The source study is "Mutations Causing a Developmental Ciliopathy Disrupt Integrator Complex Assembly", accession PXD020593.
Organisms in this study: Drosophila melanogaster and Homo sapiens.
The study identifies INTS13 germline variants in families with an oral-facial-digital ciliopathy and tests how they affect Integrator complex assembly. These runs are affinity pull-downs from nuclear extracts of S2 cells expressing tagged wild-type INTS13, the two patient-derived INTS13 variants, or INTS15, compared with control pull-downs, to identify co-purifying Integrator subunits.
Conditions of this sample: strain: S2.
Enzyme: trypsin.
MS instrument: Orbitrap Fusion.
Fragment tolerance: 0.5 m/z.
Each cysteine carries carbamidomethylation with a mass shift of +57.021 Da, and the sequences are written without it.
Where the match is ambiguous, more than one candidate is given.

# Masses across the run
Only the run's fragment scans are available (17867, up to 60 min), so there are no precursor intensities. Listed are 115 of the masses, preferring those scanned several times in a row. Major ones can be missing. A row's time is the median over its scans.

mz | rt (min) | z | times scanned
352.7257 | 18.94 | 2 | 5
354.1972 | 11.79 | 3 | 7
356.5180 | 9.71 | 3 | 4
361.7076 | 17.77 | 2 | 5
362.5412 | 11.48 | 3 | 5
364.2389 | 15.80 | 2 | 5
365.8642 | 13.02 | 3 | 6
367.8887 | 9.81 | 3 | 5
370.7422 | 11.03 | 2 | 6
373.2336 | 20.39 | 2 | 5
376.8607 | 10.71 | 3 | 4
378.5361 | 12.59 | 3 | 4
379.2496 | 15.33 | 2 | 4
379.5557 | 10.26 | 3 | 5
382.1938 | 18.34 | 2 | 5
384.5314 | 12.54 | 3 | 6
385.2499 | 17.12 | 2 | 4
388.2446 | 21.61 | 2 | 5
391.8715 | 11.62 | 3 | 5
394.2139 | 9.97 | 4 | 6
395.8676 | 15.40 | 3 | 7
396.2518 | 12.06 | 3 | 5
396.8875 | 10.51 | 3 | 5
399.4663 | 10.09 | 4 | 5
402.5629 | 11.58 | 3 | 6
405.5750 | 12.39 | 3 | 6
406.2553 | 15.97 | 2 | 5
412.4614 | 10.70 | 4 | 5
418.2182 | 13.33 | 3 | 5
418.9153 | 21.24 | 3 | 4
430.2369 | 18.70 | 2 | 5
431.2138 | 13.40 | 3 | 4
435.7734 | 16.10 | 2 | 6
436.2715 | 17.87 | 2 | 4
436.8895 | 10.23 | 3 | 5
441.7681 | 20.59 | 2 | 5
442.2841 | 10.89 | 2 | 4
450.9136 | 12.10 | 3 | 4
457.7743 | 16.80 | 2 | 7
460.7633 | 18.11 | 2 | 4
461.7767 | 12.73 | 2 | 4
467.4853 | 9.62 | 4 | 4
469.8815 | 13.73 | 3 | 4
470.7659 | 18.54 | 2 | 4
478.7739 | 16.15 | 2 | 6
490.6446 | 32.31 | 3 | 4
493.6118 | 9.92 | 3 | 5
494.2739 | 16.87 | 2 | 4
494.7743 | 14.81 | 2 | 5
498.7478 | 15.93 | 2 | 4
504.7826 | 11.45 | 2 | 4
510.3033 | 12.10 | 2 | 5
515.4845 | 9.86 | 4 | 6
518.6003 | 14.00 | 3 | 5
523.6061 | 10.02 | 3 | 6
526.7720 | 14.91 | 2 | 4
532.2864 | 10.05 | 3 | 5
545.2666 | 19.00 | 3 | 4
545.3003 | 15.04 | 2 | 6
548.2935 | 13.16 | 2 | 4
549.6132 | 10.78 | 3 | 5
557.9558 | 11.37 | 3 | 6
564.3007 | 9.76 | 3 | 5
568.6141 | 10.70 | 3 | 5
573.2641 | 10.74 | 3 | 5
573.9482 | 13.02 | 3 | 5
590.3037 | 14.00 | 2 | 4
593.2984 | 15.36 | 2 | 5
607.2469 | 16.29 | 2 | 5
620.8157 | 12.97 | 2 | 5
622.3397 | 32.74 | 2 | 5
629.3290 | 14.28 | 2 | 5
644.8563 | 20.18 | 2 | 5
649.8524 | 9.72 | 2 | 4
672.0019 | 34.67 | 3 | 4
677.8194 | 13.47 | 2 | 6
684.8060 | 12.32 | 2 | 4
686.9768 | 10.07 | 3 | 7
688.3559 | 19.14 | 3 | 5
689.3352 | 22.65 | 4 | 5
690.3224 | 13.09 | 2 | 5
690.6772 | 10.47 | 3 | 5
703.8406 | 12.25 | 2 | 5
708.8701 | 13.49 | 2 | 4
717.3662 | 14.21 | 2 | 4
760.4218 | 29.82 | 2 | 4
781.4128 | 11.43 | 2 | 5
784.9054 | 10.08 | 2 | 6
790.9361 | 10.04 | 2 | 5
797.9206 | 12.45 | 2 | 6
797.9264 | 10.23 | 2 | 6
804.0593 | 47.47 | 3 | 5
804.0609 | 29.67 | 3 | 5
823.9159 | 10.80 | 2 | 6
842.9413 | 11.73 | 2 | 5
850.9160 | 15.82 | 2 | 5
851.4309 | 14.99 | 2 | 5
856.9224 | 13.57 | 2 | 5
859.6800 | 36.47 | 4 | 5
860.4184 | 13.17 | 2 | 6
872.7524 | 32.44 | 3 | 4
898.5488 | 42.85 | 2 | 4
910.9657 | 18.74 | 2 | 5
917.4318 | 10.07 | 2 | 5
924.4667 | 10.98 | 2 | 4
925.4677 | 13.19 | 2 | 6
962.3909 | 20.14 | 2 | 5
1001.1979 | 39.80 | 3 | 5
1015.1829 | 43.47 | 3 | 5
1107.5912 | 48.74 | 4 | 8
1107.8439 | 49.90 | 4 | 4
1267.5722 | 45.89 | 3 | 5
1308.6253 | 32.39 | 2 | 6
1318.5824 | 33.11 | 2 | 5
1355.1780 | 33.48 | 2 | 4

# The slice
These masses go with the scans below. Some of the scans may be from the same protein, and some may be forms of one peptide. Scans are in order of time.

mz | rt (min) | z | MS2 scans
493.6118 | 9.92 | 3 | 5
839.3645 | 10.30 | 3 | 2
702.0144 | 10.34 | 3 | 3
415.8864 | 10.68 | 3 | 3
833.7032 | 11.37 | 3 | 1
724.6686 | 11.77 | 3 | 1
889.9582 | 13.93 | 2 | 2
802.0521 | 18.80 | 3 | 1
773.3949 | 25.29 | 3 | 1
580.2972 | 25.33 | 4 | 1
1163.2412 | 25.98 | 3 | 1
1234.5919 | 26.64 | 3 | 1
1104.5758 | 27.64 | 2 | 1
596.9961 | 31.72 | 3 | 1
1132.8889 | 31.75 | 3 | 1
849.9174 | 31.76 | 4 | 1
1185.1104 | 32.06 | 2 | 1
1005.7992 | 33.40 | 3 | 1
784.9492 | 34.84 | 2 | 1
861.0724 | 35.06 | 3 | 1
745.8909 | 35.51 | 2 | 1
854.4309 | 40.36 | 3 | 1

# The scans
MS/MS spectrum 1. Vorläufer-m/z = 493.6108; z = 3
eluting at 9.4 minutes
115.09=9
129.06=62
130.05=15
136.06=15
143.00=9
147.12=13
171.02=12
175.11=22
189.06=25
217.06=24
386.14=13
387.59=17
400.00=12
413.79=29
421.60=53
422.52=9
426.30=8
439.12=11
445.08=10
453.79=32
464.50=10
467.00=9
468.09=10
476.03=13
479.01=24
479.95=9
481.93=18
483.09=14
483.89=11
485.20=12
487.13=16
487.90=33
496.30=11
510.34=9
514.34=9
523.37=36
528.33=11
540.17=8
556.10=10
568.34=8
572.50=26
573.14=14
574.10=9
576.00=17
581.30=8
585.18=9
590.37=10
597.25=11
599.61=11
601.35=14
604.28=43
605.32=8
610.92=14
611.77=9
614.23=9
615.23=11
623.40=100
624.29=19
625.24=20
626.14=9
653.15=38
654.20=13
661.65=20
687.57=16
Peak annotations:
mz,ion
175.11,y1
386.14,y4
485.20,y5
453.79,y9^2
581.30,y11^2
421.60,y12^3
217.06,b2
413.79,b7^2
576.00,b11^2
604.28,b12^2
189.06,a2
653.15,b13^2 or y7
487.90,parent-18^3
Suggested sequence: SETVRPRPAVGGPR
Assignment confidence: very high

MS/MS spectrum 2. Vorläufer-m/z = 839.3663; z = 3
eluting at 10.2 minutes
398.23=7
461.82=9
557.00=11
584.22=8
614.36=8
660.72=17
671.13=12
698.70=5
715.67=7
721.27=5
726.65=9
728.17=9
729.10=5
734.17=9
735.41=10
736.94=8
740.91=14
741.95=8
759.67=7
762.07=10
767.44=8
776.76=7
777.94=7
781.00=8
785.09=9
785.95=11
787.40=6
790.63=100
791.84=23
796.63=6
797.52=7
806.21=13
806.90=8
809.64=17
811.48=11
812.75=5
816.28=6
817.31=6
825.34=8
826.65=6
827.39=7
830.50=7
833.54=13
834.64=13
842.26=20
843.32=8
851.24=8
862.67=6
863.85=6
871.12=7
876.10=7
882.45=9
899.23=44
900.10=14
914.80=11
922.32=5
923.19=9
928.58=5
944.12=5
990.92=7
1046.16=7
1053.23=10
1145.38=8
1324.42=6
Peak annotations:
mz,ion
557.00,y7
671.13,y9
728.17,y10
842.26,y12
899.23,y13
1046.16,y14
790.63,y29^3
851.24,b11
922.32,b12
461.82,b12^2
1053.23,b13
584.22,b14^2
735.41,b17^2
923.19,b22^2
726.65,b17-17^2 or b17-18^2
785.09,y11 or y29-18^3
729.10,y10 M+1
843.32,y12 M+1
900.10,y13 M+1
Suggested sequence: SGPRPGGGAGGAMNSTNM(+15.99)GGGGGGGGGGGPR at M+1
Assignment confidence: low
Close rivals: SGPRPGGGAGGAMNSTN(+0.98)M(+15.99)GGGGGGGGGGGPR (very low); SGPRPGGGAGGAMN(+0.98)STNM(+15.99)GGGGGGGGGGGPR (very low); SGPRPGGGAGGAM(+15.99)NSTN(+0.98)MGGGGGGGGGGGPR (very low)

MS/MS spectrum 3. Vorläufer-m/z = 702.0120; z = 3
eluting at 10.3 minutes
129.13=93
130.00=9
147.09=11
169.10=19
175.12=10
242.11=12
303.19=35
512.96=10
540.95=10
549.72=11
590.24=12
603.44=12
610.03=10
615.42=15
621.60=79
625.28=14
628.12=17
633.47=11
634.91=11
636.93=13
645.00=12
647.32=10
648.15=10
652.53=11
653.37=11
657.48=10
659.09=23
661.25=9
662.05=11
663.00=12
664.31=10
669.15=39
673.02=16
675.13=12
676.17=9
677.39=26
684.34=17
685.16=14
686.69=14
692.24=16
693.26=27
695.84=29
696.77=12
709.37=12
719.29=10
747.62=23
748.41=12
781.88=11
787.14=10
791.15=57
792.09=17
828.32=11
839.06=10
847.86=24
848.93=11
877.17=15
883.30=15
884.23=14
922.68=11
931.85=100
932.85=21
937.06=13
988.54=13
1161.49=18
Peak annotations:
mz,ion
175.12,y1
303.19,y2
590.24,y11^2
719.29,y15^2
791.15,y17^2
847.86,y18^2
883.30,y19^2
931.85,y20^2
621.60,y20^3
988.54,y21^2
242.11,b2
Suggested sequence: KLPALSGGGGSGSGSSEEQDKR
Assignment confidence: very high

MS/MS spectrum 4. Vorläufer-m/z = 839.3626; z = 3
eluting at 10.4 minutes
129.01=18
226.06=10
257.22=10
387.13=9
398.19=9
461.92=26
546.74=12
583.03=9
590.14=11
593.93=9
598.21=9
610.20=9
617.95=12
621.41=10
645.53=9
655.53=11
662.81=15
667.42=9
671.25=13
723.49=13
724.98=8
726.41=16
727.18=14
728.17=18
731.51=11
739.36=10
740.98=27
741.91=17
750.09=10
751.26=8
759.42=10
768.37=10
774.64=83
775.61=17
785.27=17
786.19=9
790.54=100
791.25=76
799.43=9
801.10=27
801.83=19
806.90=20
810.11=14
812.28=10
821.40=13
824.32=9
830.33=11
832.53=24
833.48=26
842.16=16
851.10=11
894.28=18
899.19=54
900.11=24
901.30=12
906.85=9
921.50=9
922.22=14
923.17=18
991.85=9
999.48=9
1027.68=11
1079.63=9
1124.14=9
Peak annotations:
mz,ion
671.25,y9
728.17,y10
785.27,y11
842.16,y12
899.19,y13
791.25,y29^3
922.22,b12
923.17,b22^2
894.28,a12
786.19,y11 M+1
900.11,y13 M+1
Suggested sequence: SGPRPGGGAGGAMN(+0.98)STNM(+15.99)GGGGGGGGGGGPR
Assignment confidence: very low
Close rivals: SGPRPGGGAGGAMNSTN(+0.98)M(+15.99)GGGGGGGGGGGPR (very low)

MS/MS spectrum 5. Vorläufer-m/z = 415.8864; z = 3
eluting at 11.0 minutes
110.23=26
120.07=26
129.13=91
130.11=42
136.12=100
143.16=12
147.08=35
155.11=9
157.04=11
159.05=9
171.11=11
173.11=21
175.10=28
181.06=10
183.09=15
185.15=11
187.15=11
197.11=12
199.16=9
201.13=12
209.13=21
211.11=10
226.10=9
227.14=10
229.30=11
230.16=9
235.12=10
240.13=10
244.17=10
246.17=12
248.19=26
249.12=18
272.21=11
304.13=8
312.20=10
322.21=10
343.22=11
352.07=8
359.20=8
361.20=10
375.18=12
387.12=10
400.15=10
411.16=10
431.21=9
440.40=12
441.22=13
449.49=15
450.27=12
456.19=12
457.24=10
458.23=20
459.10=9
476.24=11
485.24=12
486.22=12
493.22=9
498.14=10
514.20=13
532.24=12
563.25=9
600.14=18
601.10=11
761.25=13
Peak annotations:
mz,ion
175.10,y1
272.21,y2
359.20,y3
458.23,y4
387.12,y7^2
240.13,b2-18
Suggested sequence: KEQSEVSVSPR
Assignment confidence: high
Close rivals: YLAHSSEPITK (very low)

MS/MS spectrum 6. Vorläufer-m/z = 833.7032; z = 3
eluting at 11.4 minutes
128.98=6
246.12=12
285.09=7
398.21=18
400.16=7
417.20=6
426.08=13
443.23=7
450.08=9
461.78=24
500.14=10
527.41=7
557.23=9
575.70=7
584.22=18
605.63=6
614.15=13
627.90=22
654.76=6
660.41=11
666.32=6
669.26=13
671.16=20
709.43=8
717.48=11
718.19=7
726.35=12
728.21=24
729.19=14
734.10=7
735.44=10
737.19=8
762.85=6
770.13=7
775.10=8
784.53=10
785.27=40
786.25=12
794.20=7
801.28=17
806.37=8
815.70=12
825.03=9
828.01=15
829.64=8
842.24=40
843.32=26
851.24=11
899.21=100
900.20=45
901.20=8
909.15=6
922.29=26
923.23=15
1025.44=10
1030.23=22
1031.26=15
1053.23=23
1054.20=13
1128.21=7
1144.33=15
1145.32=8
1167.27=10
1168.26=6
Peak annotations:
mz,ion
443.23,y5
500.14,y6
557.23,y7
614.15,y8
671.16,y9
728.21,y10
785.27,y11
842.24,y12
899.21,y13
450.08,y13^2
1030.23,y14
1144.33,y15
825.03,y20^2
666.32,b8
737.19,b9
794.20,b10
851.24,b11
922.29,b12
461.78,b12^2
1053.23,b13
1167.27,b14
584.22,b14^2
627.90,b15^2
735.44,b17^2
801.28,b18^2
829.64,b19^2
815.70,y20-18^2
669.26,b16-18^2
726.35,b17-18^2
426.08,y5-17 or b11^2
729.19,y10 M+1
786.25,y11 M+1
843.32,y12 M+1
900.20,y13 M+1
923.23,b12 M+1
1031.26,y14 M+1
1054.20,b13 M+1
1145.32,y15 M+1
1168.26,b14 M+1
Suggested sequence: SGPRPGGGAGGAMNSTNMGGGGGGGGGGGPR
Assignment confidence: very high

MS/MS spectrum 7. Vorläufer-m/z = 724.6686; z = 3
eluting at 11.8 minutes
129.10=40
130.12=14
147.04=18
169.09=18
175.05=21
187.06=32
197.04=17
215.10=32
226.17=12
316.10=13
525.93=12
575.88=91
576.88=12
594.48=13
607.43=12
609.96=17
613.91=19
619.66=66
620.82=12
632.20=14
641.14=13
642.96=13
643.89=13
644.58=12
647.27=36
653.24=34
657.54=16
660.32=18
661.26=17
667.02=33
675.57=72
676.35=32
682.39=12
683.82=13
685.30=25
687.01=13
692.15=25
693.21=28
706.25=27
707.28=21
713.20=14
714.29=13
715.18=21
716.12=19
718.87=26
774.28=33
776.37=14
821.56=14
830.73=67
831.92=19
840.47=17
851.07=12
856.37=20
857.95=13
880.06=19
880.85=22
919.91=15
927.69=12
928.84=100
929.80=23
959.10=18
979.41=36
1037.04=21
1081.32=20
Peak annotations:
mz,ion
175.05,y1
706.25,y8
1081.32,y12
609.96,y13^2
653.24,y14^2
774.28,y16^2
830.73,y17^2
880.85,y18^2
928.84,y19^2
619.66,y19^3
979.41,y20^2
1037.04,y21^2
215.10,b2
316.10,b3
197.04,b2-18
840.47,b17-18^2
187.06,a2
718.87,parent-18^3
Suggested sequence: VDTPVLNQSHSSSNSSGGGGER
Assignment confidence: very high

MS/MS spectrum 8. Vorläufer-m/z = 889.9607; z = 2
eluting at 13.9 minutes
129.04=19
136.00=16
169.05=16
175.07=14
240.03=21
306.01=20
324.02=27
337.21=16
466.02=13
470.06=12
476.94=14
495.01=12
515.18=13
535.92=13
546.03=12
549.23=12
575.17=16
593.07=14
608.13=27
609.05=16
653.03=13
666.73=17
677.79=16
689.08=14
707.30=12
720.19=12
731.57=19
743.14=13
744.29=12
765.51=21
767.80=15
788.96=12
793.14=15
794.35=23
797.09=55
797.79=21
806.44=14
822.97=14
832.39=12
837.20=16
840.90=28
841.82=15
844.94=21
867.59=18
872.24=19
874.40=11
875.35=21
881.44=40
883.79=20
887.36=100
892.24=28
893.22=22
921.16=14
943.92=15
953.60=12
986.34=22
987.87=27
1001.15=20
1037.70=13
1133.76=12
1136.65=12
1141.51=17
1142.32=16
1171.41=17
Peak annotations:
mz,ion
175.07,y1
689.08,y7
887.36,y9
986.34,y10
1171.41,y12
797.09,y16^2
324.02,b3
495.01,b5
608.13,b6
793.14,b8
892.24,b9
306.01,b3-18
875.35,b9-17
Suggested sequence: SVHGNLNAVPTATSTPGR
Assignment confidence: high

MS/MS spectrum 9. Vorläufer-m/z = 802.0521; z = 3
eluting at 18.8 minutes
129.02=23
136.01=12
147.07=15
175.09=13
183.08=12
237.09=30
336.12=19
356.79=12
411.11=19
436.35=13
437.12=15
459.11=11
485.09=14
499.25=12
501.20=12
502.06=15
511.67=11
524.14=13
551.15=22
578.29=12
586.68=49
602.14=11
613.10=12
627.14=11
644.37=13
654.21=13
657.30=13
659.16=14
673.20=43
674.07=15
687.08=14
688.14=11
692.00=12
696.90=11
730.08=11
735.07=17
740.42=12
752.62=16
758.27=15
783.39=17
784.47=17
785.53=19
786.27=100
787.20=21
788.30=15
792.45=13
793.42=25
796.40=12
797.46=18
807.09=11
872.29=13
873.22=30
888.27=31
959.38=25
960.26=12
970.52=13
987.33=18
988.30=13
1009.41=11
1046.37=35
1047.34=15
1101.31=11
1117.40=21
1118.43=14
Peak annotations:
mz,ion
147.07,y1
411.11,y3
524.14,y4
888.27,y7
959.38,y8
1046.37,y9
1117.40,y10
501.20,b4
602.14,b5
673.20,b6
786.27,b7
873.22,b8
437.12,b8^2
987.33,b9
1101.31,b10
551.15,b10^2
586.68,b11^2
644.37,b12^2
793.42,b16-18^2
129.02,a1 or y1-18
136.01,immonium Y
674.07,b6 M+1
787.20,b7 M+1
960.26,y8 M+1
988.30,b9 M+1
1047.34,y9 M+1
1118.43,y10 M+1
Suggested sequence: RDQTTAISNNADASASNYLTYK
Assignment confidence: very high

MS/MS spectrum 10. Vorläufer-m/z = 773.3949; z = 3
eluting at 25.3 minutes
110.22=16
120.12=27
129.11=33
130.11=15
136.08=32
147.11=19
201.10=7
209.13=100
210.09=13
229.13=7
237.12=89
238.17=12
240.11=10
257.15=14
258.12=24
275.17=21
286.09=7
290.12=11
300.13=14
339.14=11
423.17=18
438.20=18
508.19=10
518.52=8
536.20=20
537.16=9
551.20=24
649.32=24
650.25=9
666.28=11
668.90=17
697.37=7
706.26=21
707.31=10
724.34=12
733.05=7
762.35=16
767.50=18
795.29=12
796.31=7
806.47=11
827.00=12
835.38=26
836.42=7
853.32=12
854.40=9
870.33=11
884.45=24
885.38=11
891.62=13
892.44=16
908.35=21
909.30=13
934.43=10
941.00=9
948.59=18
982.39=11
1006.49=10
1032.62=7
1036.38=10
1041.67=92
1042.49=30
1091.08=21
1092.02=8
Peak annotations:
mz,ion
147.11,y1
275.17,y2
438.20,y3
551.20,y4
666.28,y5
795.29,y6
908.35,y7
668.90,y11^2
892.44,y15^2
948.59,y16^2
1006.49,y17^2
1041.67,y18^2
1091.08,y19^2
237.12,b2
423.17,b4
536.20,b5
649.32,b6
853.32,b8
982.39,b9
762.35,b14^2
827.00,b15^2
884.45,b16^2
941.00,b17^2
129.11,y1-18
257.15,y2-18
258.12,y2-17
1032.62,y18-18^2
290.12,b3-18
209.13,a2
706.26,b7 or b13^2
835.38,y14^2 or b8-18
767.50,parent-18^3
120.12,immonium F
136.08,immonium Y
537.16,b5 M+1
650.25,b6 M+1
796.31,y6 M+1
909.30,y7 M+1
Suggested sequence: HVADILGFEGNEKLEDLYQK
Assignment confidence: very high

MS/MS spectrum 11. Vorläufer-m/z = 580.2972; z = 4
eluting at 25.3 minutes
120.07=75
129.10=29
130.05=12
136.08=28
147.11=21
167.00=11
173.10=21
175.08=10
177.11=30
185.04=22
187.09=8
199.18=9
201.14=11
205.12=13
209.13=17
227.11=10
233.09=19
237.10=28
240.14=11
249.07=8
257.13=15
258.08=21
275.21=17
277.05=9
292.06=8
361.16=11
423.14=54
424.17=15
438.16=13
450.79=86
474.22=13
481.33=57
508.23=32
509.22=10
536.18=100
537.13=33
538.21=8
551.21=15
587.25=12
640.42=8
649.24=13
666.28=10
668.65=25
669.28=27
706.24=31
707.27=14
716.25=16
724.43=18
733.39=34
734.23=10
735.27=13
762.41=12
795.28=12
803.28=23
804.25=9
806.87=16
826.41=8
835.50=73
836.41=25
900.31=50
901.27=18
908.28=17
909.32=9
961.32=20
Same neutral mass as scan 10, at another charge and at about the same time. Recurring here: scan 10's y1, y2, y3, y4, y5, y6, y7 and y11^2.
Peak annotations:
mz,ion
147.11,y1
275.21,y2
438.16,y3
551.21,y4
666.28,y5
795.28,y6
908.28,y7
640.42,y10^2
669.28,y11^2
733.39,y12^2
806.87,y13^2
835.50,y14^2
237.10,b2
423.14,b4
536.18,b5
762.41,b14^2
129.10,y1-18
257.13,y2-18
258.08,y2-17
209.13,a2
508.23,a5 or b14^3
649.24,b6 or y5-17
706.24,b13^2 or b7
120.07,immonium F
136.08,immonium Y
424.17,b4 M+1
537.13,b5 M+1
909.32,y7 M+1
Suggested sequence: HVADILGFEGNEKLEDLYQK
Assignment confidence: very high

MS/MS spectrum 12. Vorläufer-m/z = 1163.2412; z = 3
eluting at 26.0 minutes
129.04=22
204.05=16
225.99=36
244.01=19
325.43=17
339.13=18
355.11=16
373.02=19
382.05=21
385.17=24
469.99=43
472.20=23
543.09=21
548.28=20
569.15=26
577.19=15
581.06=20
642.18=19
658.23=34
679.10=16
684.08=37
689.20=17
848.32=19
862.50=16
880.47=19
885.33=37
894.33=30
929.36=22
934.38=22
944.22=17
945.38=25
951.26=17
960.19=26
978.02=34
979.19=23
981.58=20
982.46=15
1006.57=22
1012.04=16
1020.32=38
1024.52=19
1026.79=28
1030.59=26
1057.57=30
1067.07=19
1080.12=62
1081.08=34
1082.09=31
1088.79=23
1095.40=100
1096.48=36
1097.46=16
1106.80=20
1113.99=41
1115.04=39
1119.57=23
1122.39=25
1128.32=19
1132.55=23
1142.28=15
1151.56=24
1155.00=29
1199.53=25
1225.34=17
Peak annotations:
mz,ion
385.17,y3
658.23,y6
885.33,y8
1095.40,y10
548.28,y10^2
1020.32,y18^2
1199.53,y22^2
642.18,b6
960.19,b19^2
1067.07,b21^2
1132.55,b22^2
472.20,y4 or b4
543.09,y5 or b5
1096.48,y10 M+1
Suggested sequence: IKTEAVSSSTSGSLTPQEDVDMEPLQVDASPIR
Assignment confidence: high

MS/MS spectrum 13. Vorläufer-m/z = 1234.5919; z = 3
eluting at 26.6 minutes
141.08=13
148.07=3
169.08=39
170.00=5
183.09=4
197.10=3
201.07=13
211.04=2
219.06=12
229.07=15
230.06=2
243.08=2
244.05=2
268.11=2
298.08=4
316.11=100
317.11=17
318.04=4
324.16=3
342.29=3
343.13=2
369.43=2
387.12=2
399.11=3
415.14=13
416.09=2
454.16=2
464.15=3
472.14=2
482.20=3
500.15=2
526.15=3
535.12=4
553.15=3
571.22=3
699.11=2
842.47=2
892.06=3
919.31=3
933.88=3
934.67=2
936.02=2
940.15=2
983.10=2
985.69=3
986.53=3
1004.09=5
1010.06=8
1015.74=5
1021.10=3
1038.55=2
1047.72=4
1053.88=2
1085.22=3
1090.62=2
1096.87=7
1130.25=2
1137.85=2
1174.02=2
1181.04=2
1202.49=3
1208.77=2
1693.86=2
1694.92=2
Peak annotations:
mz,ion
148.07,y1
219.06,y2
316.11,y3
415.14,y4
229.07,b2
342.29,b3
399.11,b4
500.15,b5
571.22,b6
1208.77,b23^2
1693.86,b32^2
298.08,y3-18
526.15,y5-18
211.04,b2-18
324.16,b3-18
482.20,b5-18
201.07,a2 or y2-18
1010.06,b29-18^3 or b29-17^3
416.09,y4 M+1
Suggested sequence: EVLGTAQSVGCTVDGKHPHDVIDELNEGSIEVPAE
Assignment confidence: high

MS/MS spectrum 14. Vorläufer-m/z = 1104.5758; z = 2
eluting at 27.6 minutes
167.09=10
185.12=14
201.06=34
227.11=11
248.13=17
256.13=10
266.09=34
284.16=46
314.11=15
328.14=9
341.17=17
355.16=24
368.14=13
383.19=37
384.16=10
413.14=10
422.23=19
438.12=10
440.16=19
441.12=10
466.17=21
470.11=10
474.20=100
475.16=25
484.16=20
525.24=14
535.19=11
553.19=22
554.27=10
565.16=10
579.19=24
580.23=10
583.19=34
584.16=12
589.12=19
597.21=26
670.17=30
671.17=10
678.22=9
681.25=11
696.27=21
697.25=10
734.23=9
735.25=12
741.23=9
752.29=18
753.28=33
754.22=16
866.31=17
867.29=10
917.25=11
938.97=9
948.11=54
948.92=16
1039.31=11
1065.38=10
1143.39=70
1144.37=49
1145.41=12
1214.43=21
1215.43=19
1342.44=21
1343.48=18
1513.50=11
Peak annotations:
mz,ion
248.13,y2
474.20,y4
589.12,y5
917.25,y8
1143.39,y10
1214.43,y11
1342.44,y13
948.11,y19^2
201.06,b2
314.11,b3
597.21,b6
696.27,b7
753.28,b8
866.31,b9
1065.38,b12
579.19,b6-18
678.22,b7-18
735.25,b8-18
383.19,a4
470.11,a5
475.16,y4 M+1
580.23,b6-18 M+1
697.25,b7 M+1
754.22,b8 M+1
867.29,b9 M+1
1144.37,y10 M+1
1215.43,y11 M+1
1343.48,y13 M+1
Suggested sequence: AEIPSVVGIGAAPETNLDPETK
Assignment confidence: very high

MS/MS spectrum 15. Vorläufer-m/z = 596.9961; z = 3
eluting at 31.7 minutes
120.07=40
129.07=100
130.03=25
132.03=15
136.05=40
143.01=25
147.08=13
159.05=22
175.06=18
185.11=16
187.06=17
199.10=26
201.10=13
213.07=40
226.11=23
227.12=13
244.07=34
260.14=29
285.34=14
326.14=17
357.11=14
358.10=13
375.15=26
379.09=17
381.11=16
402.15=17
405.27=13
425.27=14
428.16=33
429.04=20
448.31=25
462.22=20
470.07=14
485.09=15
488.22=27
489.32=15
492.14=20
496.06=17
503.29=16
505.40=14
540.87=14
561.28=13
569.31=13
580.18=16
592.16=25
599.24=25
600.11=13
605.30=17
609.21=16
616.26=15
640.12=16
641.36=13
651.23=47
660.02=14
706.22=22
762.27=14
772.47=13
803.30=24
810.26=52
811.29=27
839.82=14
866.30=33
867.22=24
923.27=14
Peak annotations:
mz,ion
132.03,y1
260.14,y2
375.15,y3
488.22,y4
326.14,y5^2
428.16,b4
485.09,b5
462.22,b9^2
357.11,y3-18
762.27,y6-17
143.01,a2
651.23,y5 or b12^2
810.26,b8 or y14^2
866.30,y7 or y15^2
136.05,immonium Y
Suggested sequence: GLKEGLPDLSQYLDKL
Assignment confidence: very high

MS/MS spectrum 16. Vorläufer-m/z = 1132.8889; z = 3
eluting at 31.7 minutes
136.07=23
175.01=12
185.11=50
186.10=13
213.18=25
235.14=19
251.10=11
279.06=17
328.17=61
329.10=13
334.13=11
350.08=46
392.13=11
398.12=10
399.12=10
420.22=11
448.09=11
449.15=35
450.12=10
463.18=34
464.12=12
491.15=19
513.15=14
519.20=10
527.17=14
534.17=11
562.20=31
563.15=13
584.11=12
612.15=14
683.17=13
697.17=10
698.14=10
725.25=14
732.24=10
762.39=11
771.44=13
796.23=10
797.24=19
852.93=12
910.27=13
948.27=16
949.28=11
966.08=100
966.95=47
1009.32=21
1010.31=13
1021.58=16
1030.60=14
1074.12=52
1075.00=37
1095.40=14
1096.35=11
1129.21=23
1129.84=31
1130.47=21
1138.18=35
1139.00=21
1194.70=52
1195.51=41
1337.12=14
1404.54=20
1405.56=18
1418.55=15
Peak annotations:
mz,ion
175.01,y1
732.24,y6
948.27,y8
1095.40,y9
1404.54,y12
771.44,y13^2
852.93,y14^2
612.15,y15^3
966.08,y16^2
1030.60,y17^2
1074.12,y18^2
1138.18,y19^2
1194.70,y20^2
1337.12,y23^2
1418.55,y24^2
213.18,b2
328.17,b3
491.15,b4
562.20,b5
725.25,b6
796.23,b7
910.27,b8
1009.32,b9
1021.58,y17-18^2
185.11,a2
534.17,a5
136.07,immonium Y
563.15,b5 M+1
949.28,y8 M+1
1010.31,b9 M+1
1096.35,y9 M+1
1405.56,y12 M+1
Suggested sequence: VIDYAYANVIQSEPEYHPVLFSEASWNVR
Assignment confidence: very high

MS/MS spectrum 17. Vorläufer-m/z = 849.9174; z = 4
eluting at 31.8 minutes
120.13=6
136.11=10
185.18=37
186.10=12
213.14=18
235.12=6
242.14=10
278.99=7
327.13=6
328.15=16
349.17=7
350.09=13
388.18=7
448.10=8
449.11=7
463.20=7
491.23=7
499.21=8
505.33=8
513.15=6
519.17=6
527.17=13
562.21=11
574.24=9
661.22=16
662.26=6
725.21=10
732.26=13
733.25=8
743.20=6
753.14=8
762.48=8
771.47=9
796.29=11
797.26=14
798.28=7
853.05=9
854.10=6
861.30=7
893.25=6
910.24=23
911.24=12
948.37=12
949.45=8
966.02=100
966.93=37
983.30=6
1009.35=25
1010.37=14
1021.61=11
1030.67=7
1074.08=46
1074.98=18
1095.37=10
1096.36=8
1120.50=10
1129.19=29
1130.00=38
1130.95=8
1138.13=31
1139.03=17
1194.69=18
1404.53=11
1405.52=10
Same neutral mass as scan 16, in a different charge state and at about the same time. Shared peaks include scan 16's y12, y13^2, y14^2, y16^2, y17^2, y18^2, y19^2 and y20^2.
Peak annotations:
mz,ion
388.18,y3
574.24,y4
661.22,y5
732.26,y6
861.30,y7
948.37,y8
1095.37,y9
1404.53,y12
771.47,y13^2
853.05,y14^2
966.02,y16^2
1030.67,y17^2
1074.08,y18^2
1138.13,y19^2
1194.69,y20^2
213.14,b2
328.15,b3
491.23,b4
562.21,b5
725.21,b6
796.29,b7
910.24,b8
1009.35,b9
505.33,b9^2
1021.61,y17-18^2
893.25,b8-17
185.18,a2
463.20,a4
120.13,immonium F
136.11,immonium Y
662.26,y5 M+1
733.25,y6 M+1
911.24,b8 M+1
949.45,y8 M+1
1010.37,b9 M+1
1096.36,y9 M+1
1405.52,y12 M+1
Suggested sequence: VIDYAYANVIQSEPEYHPVLFSEASWNVR
Assignment confidence: very high

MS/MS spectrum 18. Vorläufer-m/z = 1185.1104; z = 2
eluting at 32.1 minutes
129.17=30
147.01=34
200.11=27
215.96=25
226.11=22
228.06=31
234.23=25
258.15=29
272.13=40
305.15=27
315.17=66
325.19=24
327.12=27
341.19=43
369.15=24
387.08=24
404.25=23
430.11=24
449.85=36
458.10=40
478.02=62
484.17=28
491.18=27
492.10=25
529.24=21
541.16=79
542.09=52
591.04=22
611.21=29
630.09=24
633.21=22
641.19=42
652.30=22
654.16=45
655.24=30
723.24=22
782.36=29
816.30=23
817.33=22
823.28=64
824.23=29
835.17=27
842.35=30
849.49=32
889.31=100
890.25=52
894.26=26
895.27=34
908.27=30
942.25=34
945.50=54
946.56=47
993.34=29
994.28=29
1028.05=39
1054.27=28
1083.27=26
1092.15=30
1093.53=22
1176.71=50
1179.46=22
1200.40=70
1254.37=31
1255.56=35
Peak annotations:
mz,ion
147.01,y1
234.23,y2
305.15,y3
491.18,y4
823.28,y7
894.26,y8
993.34,y9
1179.46,y11
1028.05,y18^2
315.17,b3
478.02,b4
591.04,b5
215.96,y2-18
816.30,b7-18
1092.15,y19^2 or y10
824.23,y7 M+1
Suggested sequence: SVQYLNEIKDSVVAGFQWASK
Assignment confidence: very high

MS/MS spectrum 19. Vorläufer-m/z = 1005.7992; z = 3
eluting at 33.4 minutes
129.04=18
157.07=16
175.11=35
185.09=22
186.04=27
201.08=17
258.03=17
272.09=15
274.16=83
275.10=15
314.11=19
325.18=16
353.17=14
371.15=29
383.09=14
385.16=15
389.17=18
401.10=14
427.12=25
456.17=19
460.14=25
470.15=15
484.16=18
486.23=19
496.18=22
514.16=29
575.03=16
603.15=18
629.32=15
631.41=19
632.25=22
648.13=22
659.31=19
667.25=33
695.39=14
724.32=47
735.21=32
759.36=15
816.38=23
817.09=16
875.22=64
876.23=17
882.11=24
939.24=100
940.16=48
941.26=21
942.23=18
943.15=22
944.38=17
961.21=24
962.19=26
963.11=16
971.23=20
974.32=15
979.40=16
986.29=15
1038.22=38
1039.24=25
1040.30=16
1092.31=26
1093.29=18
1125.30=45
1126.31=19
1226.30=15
Peak annotations:
mz,ion
175.11,y1
274.16,y2
389.17,y3
460.14,y4
575.03,y5
735.21,y6
882.11,y7
939.24,y8
470.15,y8^2
1038.22,y9
1125.30,y10
1226.30,y11
962.19,y19^2
185.09,b2
314.11,b3
401.10,b4
514.16,b5
961.21,b9
1092.31,b10
667.25,b13^2
816.38,b16^2
371.15,y3-18
383.09,b4-18
496.18,b5-18
157.07,a2 or y1-18
940.16,y8 M+1
1039.24,y9 M+1
1093.29,b10 M+1
1126.31,y10 M+1
Suggested sequence: IAESLFDNAMLGAGQLASTSVGM(+15.99)CDADVR
Assignment confidence: very high

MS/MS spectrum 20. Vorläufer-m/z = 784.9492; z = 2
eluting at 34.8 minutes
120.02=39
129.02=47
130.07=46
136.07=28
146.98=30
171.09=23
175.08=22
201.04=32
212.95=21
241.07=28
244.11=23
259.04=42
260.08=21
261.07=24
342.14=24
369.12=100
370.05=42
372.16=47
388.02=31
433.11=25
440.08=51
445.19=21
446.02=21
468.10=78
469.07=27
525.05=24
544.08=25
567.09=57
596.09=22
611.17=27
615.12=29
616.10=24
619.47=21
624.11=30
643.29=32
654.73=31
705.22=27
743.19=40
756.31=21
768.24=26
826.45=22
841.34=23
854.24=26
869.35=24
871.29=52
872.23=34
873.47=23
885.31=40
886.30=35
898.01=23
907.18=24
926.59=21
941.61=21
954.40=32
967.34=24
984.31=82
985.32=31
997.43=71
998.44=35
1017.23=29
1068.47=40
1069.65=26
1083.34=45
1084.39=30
Peak annotations:
mz,ion
146.98,y1
261.07,y2
445.19,y4
643.29,y6
756.31,y7
869.35,y8
997.43,y10
1068.47,y11
259.04,b2
388.02,b3
129.02,y1-18
241.07,b2-18
611.17,b6-18
544.08,y5 or a5
998.44,y10 M+1
1069.65,y11 M+1
Suggested sequence: EEELAGAILVVLANK
Assignment confidence: very high

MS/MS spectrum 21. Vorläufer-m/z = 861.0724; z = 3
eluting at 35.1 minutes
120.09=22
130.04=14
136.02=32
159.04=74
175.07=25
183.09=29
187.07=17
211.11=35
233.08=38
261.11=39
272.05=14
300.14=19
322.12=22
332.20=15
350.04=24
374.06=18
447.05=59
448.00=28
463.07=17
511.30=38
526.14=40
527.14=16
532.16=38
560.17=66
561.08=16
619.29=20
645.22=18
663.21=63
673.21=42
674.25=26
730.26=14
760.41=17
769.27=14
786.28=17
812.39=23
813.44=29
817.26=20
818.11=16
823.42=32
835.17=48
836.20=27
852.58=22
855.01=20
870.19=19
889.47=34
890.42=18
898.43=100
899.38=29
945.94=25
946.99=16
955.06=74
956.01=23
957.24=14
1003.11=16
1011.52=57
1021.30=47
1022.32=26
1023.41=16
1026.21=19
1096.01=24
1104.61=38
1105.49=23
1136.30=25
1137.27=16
Peak annotations:
mz,ion
175.07,y1
322.12,y2
526.14,y4
663.21,y5
332.20,y5^2
835.17,y7
1021.30,y8
511.30,y8^2
1136.30,y9
619.29,y10^2
769.27,y12^2
870.19,y14^2
898.43,y15^2
955.06,y16^2
1011.52,y17^2
1104.61,y18^2
823.42,y20^3
211.11,b2
374.06,b3
560.17,b4
673.21,b5
786.28,b6
817.26,y7-18
945.94,y16-18^2
183.09,a2
645.22,y5-18 or a5
855.01,parent-18^3
120.09,immonium F
136.02,immonium Y
159.04,immonium W
527.14,y4 M+1
561.08,b4 M+1
836.20,y7 M+1
1022.32,y8 M+1
1137.27,y9 M+1
Suggested sequence: IPYWLIGNSWNTDWGDHGFFR
Assignment confidence: very high

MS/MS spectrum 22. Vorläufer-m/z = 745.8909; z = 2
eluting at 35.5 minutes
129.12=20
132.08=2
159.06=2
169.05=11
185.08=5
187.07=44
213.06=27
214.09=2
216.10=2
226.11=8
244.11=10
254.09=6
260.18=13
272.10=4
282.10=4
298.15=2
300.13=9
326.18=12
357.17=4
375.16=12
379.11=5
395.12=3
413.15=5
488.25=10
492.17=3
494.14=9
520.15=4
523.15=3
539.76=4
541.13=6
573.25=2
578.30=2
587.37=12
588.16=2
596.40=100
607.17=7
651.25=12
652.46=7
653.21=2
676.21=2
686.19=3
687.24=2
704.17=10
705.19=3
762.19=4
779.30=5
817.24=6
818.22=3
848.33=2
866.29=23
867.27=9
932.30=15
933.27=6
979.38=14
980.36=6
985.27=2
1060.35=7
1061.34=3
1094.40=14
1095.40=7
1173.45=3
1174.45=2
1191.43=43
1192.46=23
Compared with scan 15, the neutral mass is about 298.20 Da lighter. The peaks in common include that scan's y1, y2, y3 and y4. Shifted by that mass: scan 15's b5 to 187.07 (b2 here).
Peak annotations:
mz,ion
132.08,y1
260.18,y2
375.16,y3
488.25,y4
651.25,y5
779.30,y6
866.29,y7
979.38,y8
1094.40,y9
1191.43,y10
596.40,y10^2
187.07,b2
300.13,b3
357.17,y3-18
848.33,y7-18
1173.45,y10-18
587.37,y10-18^2
169.05,b2-18
282.10,b3-18
379.11,b4-18
494.14,b5-18
607.17,b6-18
985.27,b9-18
159.06,a2
272.10,a3
867.27,y7 M+1
980.36,y8 M+1
1095.40,y9 M+1
1192.46,y10 M+1
Suggested sequence: EGLPDLSQYLDKL
Assignment confidence: very high

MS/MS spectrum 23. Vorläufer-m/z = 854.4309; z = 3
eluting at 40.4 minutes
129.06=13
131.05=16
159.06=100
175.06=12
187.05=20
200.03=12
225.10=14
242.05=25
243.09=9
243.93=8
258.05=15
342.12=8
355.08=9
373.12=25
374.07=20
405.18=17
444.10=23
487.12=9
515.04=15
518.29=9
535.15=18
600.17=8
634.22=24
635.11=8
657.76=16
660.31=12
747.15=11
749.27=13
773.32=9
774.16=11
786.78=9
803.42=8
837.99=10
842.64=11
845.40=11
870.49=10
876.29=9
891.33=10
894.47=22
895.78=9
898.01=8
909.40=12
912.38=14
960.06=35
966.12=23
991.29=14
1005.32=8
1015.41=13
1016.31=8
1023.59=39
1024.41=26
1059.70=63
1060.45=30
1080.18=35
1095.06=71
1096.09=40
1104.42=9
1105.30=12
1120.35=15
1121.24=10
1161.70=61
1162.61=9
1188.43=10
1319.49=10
Peak annotations:
mz,ion
175.06,y1
535.15,y4
634.22,y5
747.15,y6
876.29,y7
991.29,y8
1120.35,y9
1319.49,y11
660.31,y11^2
773.32,y13^2
837.99,y14^2
894.47,y15^2
960.06,y16^2
1023.59,y17^2
1059.70,y18^2
1095.06,y19^2
1188.43,y20^2
187.05,b2
373.12,b3
444.10,b4
515.04,b5
774.16,b7
657.76,b12^2
355.08,b3-18
159.06,immonium W
635.11,y5 M+1
1121.24,y9 M+1
Suggested sequence: DAWAAQMLELIAKEDEIVSCIR
Assignment confidence: very high

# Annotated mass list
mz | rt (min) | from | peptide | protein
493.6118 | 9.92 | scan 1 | SETVRPRPAVGGPR | RpS10b
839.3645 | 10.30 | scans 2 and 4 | SGPRPGGGAGGAMNSTNM(+15.99)GGGGGGGGGGGPR at M+1 (modification uncertain) | nonA
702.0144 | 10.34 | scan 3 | KLPALSGGGGSGSGSSEEQDKR | RhoGAP92B
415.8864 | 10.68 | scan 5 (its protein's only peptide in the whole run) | KEQSEVSVSPR | RSRC2 (rests on one peptide)
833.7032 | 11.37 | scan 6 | SGPRPGGGAGGAMNSTNMGGGGGGGGGGGPR | nonA
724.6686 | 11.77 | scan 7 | VDTPVLNQSHSSSNSSGGGGER | ssp2
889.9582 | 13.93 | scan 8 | SVHGNLNAVPTATSTPGR | kuk-RB
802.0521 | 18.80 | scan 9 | RDQTTAISNNADASASNYLTYK | ssp2
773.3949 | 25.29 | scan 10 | HVADILGFEGNEKLEDLYQK | eIF2alpha
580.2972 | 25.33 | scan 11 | HVADILGFEGNEKLEDLYQK | eIF2alpha
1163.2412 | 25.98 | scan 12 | IKTEAVSSSTSGSLTPQEDVDMEPLQVDASPIR | kuk-RB
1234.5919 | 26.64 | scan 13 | EVLGTAQSVGCTVDGKHPHDVIDELNEGSIEVPAE | RpL12
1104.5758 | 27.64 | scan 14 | AEIPSVVGIGAAPETNLDPETK | Bap55
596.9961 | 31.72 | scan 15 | GLKEGLPDLSQYLDKL | eEF2
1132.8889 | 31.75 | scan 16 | VIDYAYANVIQSEPEYHPVLFSEASWNVR | Bap55
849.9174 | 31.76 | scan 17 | VIDYAYANVIQSEPEYHPVLFSEASWNVR | Bap55
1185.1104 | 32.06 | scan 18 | SVQYLNEIKDSVVAGFQWASK | eEF2
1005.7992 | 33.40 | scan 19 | IAESLFDNAMLGAGQLASTSVGM(+15.99)CDADVR | Bap55
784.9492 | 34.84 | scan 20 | EEELAGAILVVLANK | Arl1
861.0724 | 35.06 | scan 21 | IPYWLIGNSWNTDWGDHGFFR | CtsB
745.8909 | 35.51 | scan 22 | EGLPDLSQYLDKL | eEF2
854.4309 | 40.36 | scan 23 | DAWAAQMLELIAKEDEIVSCIR | RhoGAP92B

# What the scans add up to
- Scans 3 and 23: 2 peptides of Rho GTPase-activating protein 92B (RhoGAP92B, Q9VDS5). These scans cover residues 48-69 and 192-213 of its 740 residues.
- Scans 7 and 9: 2 peptides of LD42058p (ssp2, Q9VUA5). These scans cover residues 529-550 and 690-711 of its 982 residues.
- Scans 8 and 12: 2 peptides of MIP15309p (kuk-RB, D3DML4). These scans cover residues 305-355 of its 608 residues.
- Scans 14, 16, 17 and 19: 3 peptides of Brahma associated protein 55kD (Bap55, Q7K012). These scans cover residues 37-58, 107-135 and 309-337 of its 425 residues.
- Scans 15, 18 and 22: 3 peptides of Eukaryotic translation elongation factor 2 (eEF2, P13060). These scans cover residues 654-674 and 829-844 of its 844 residues.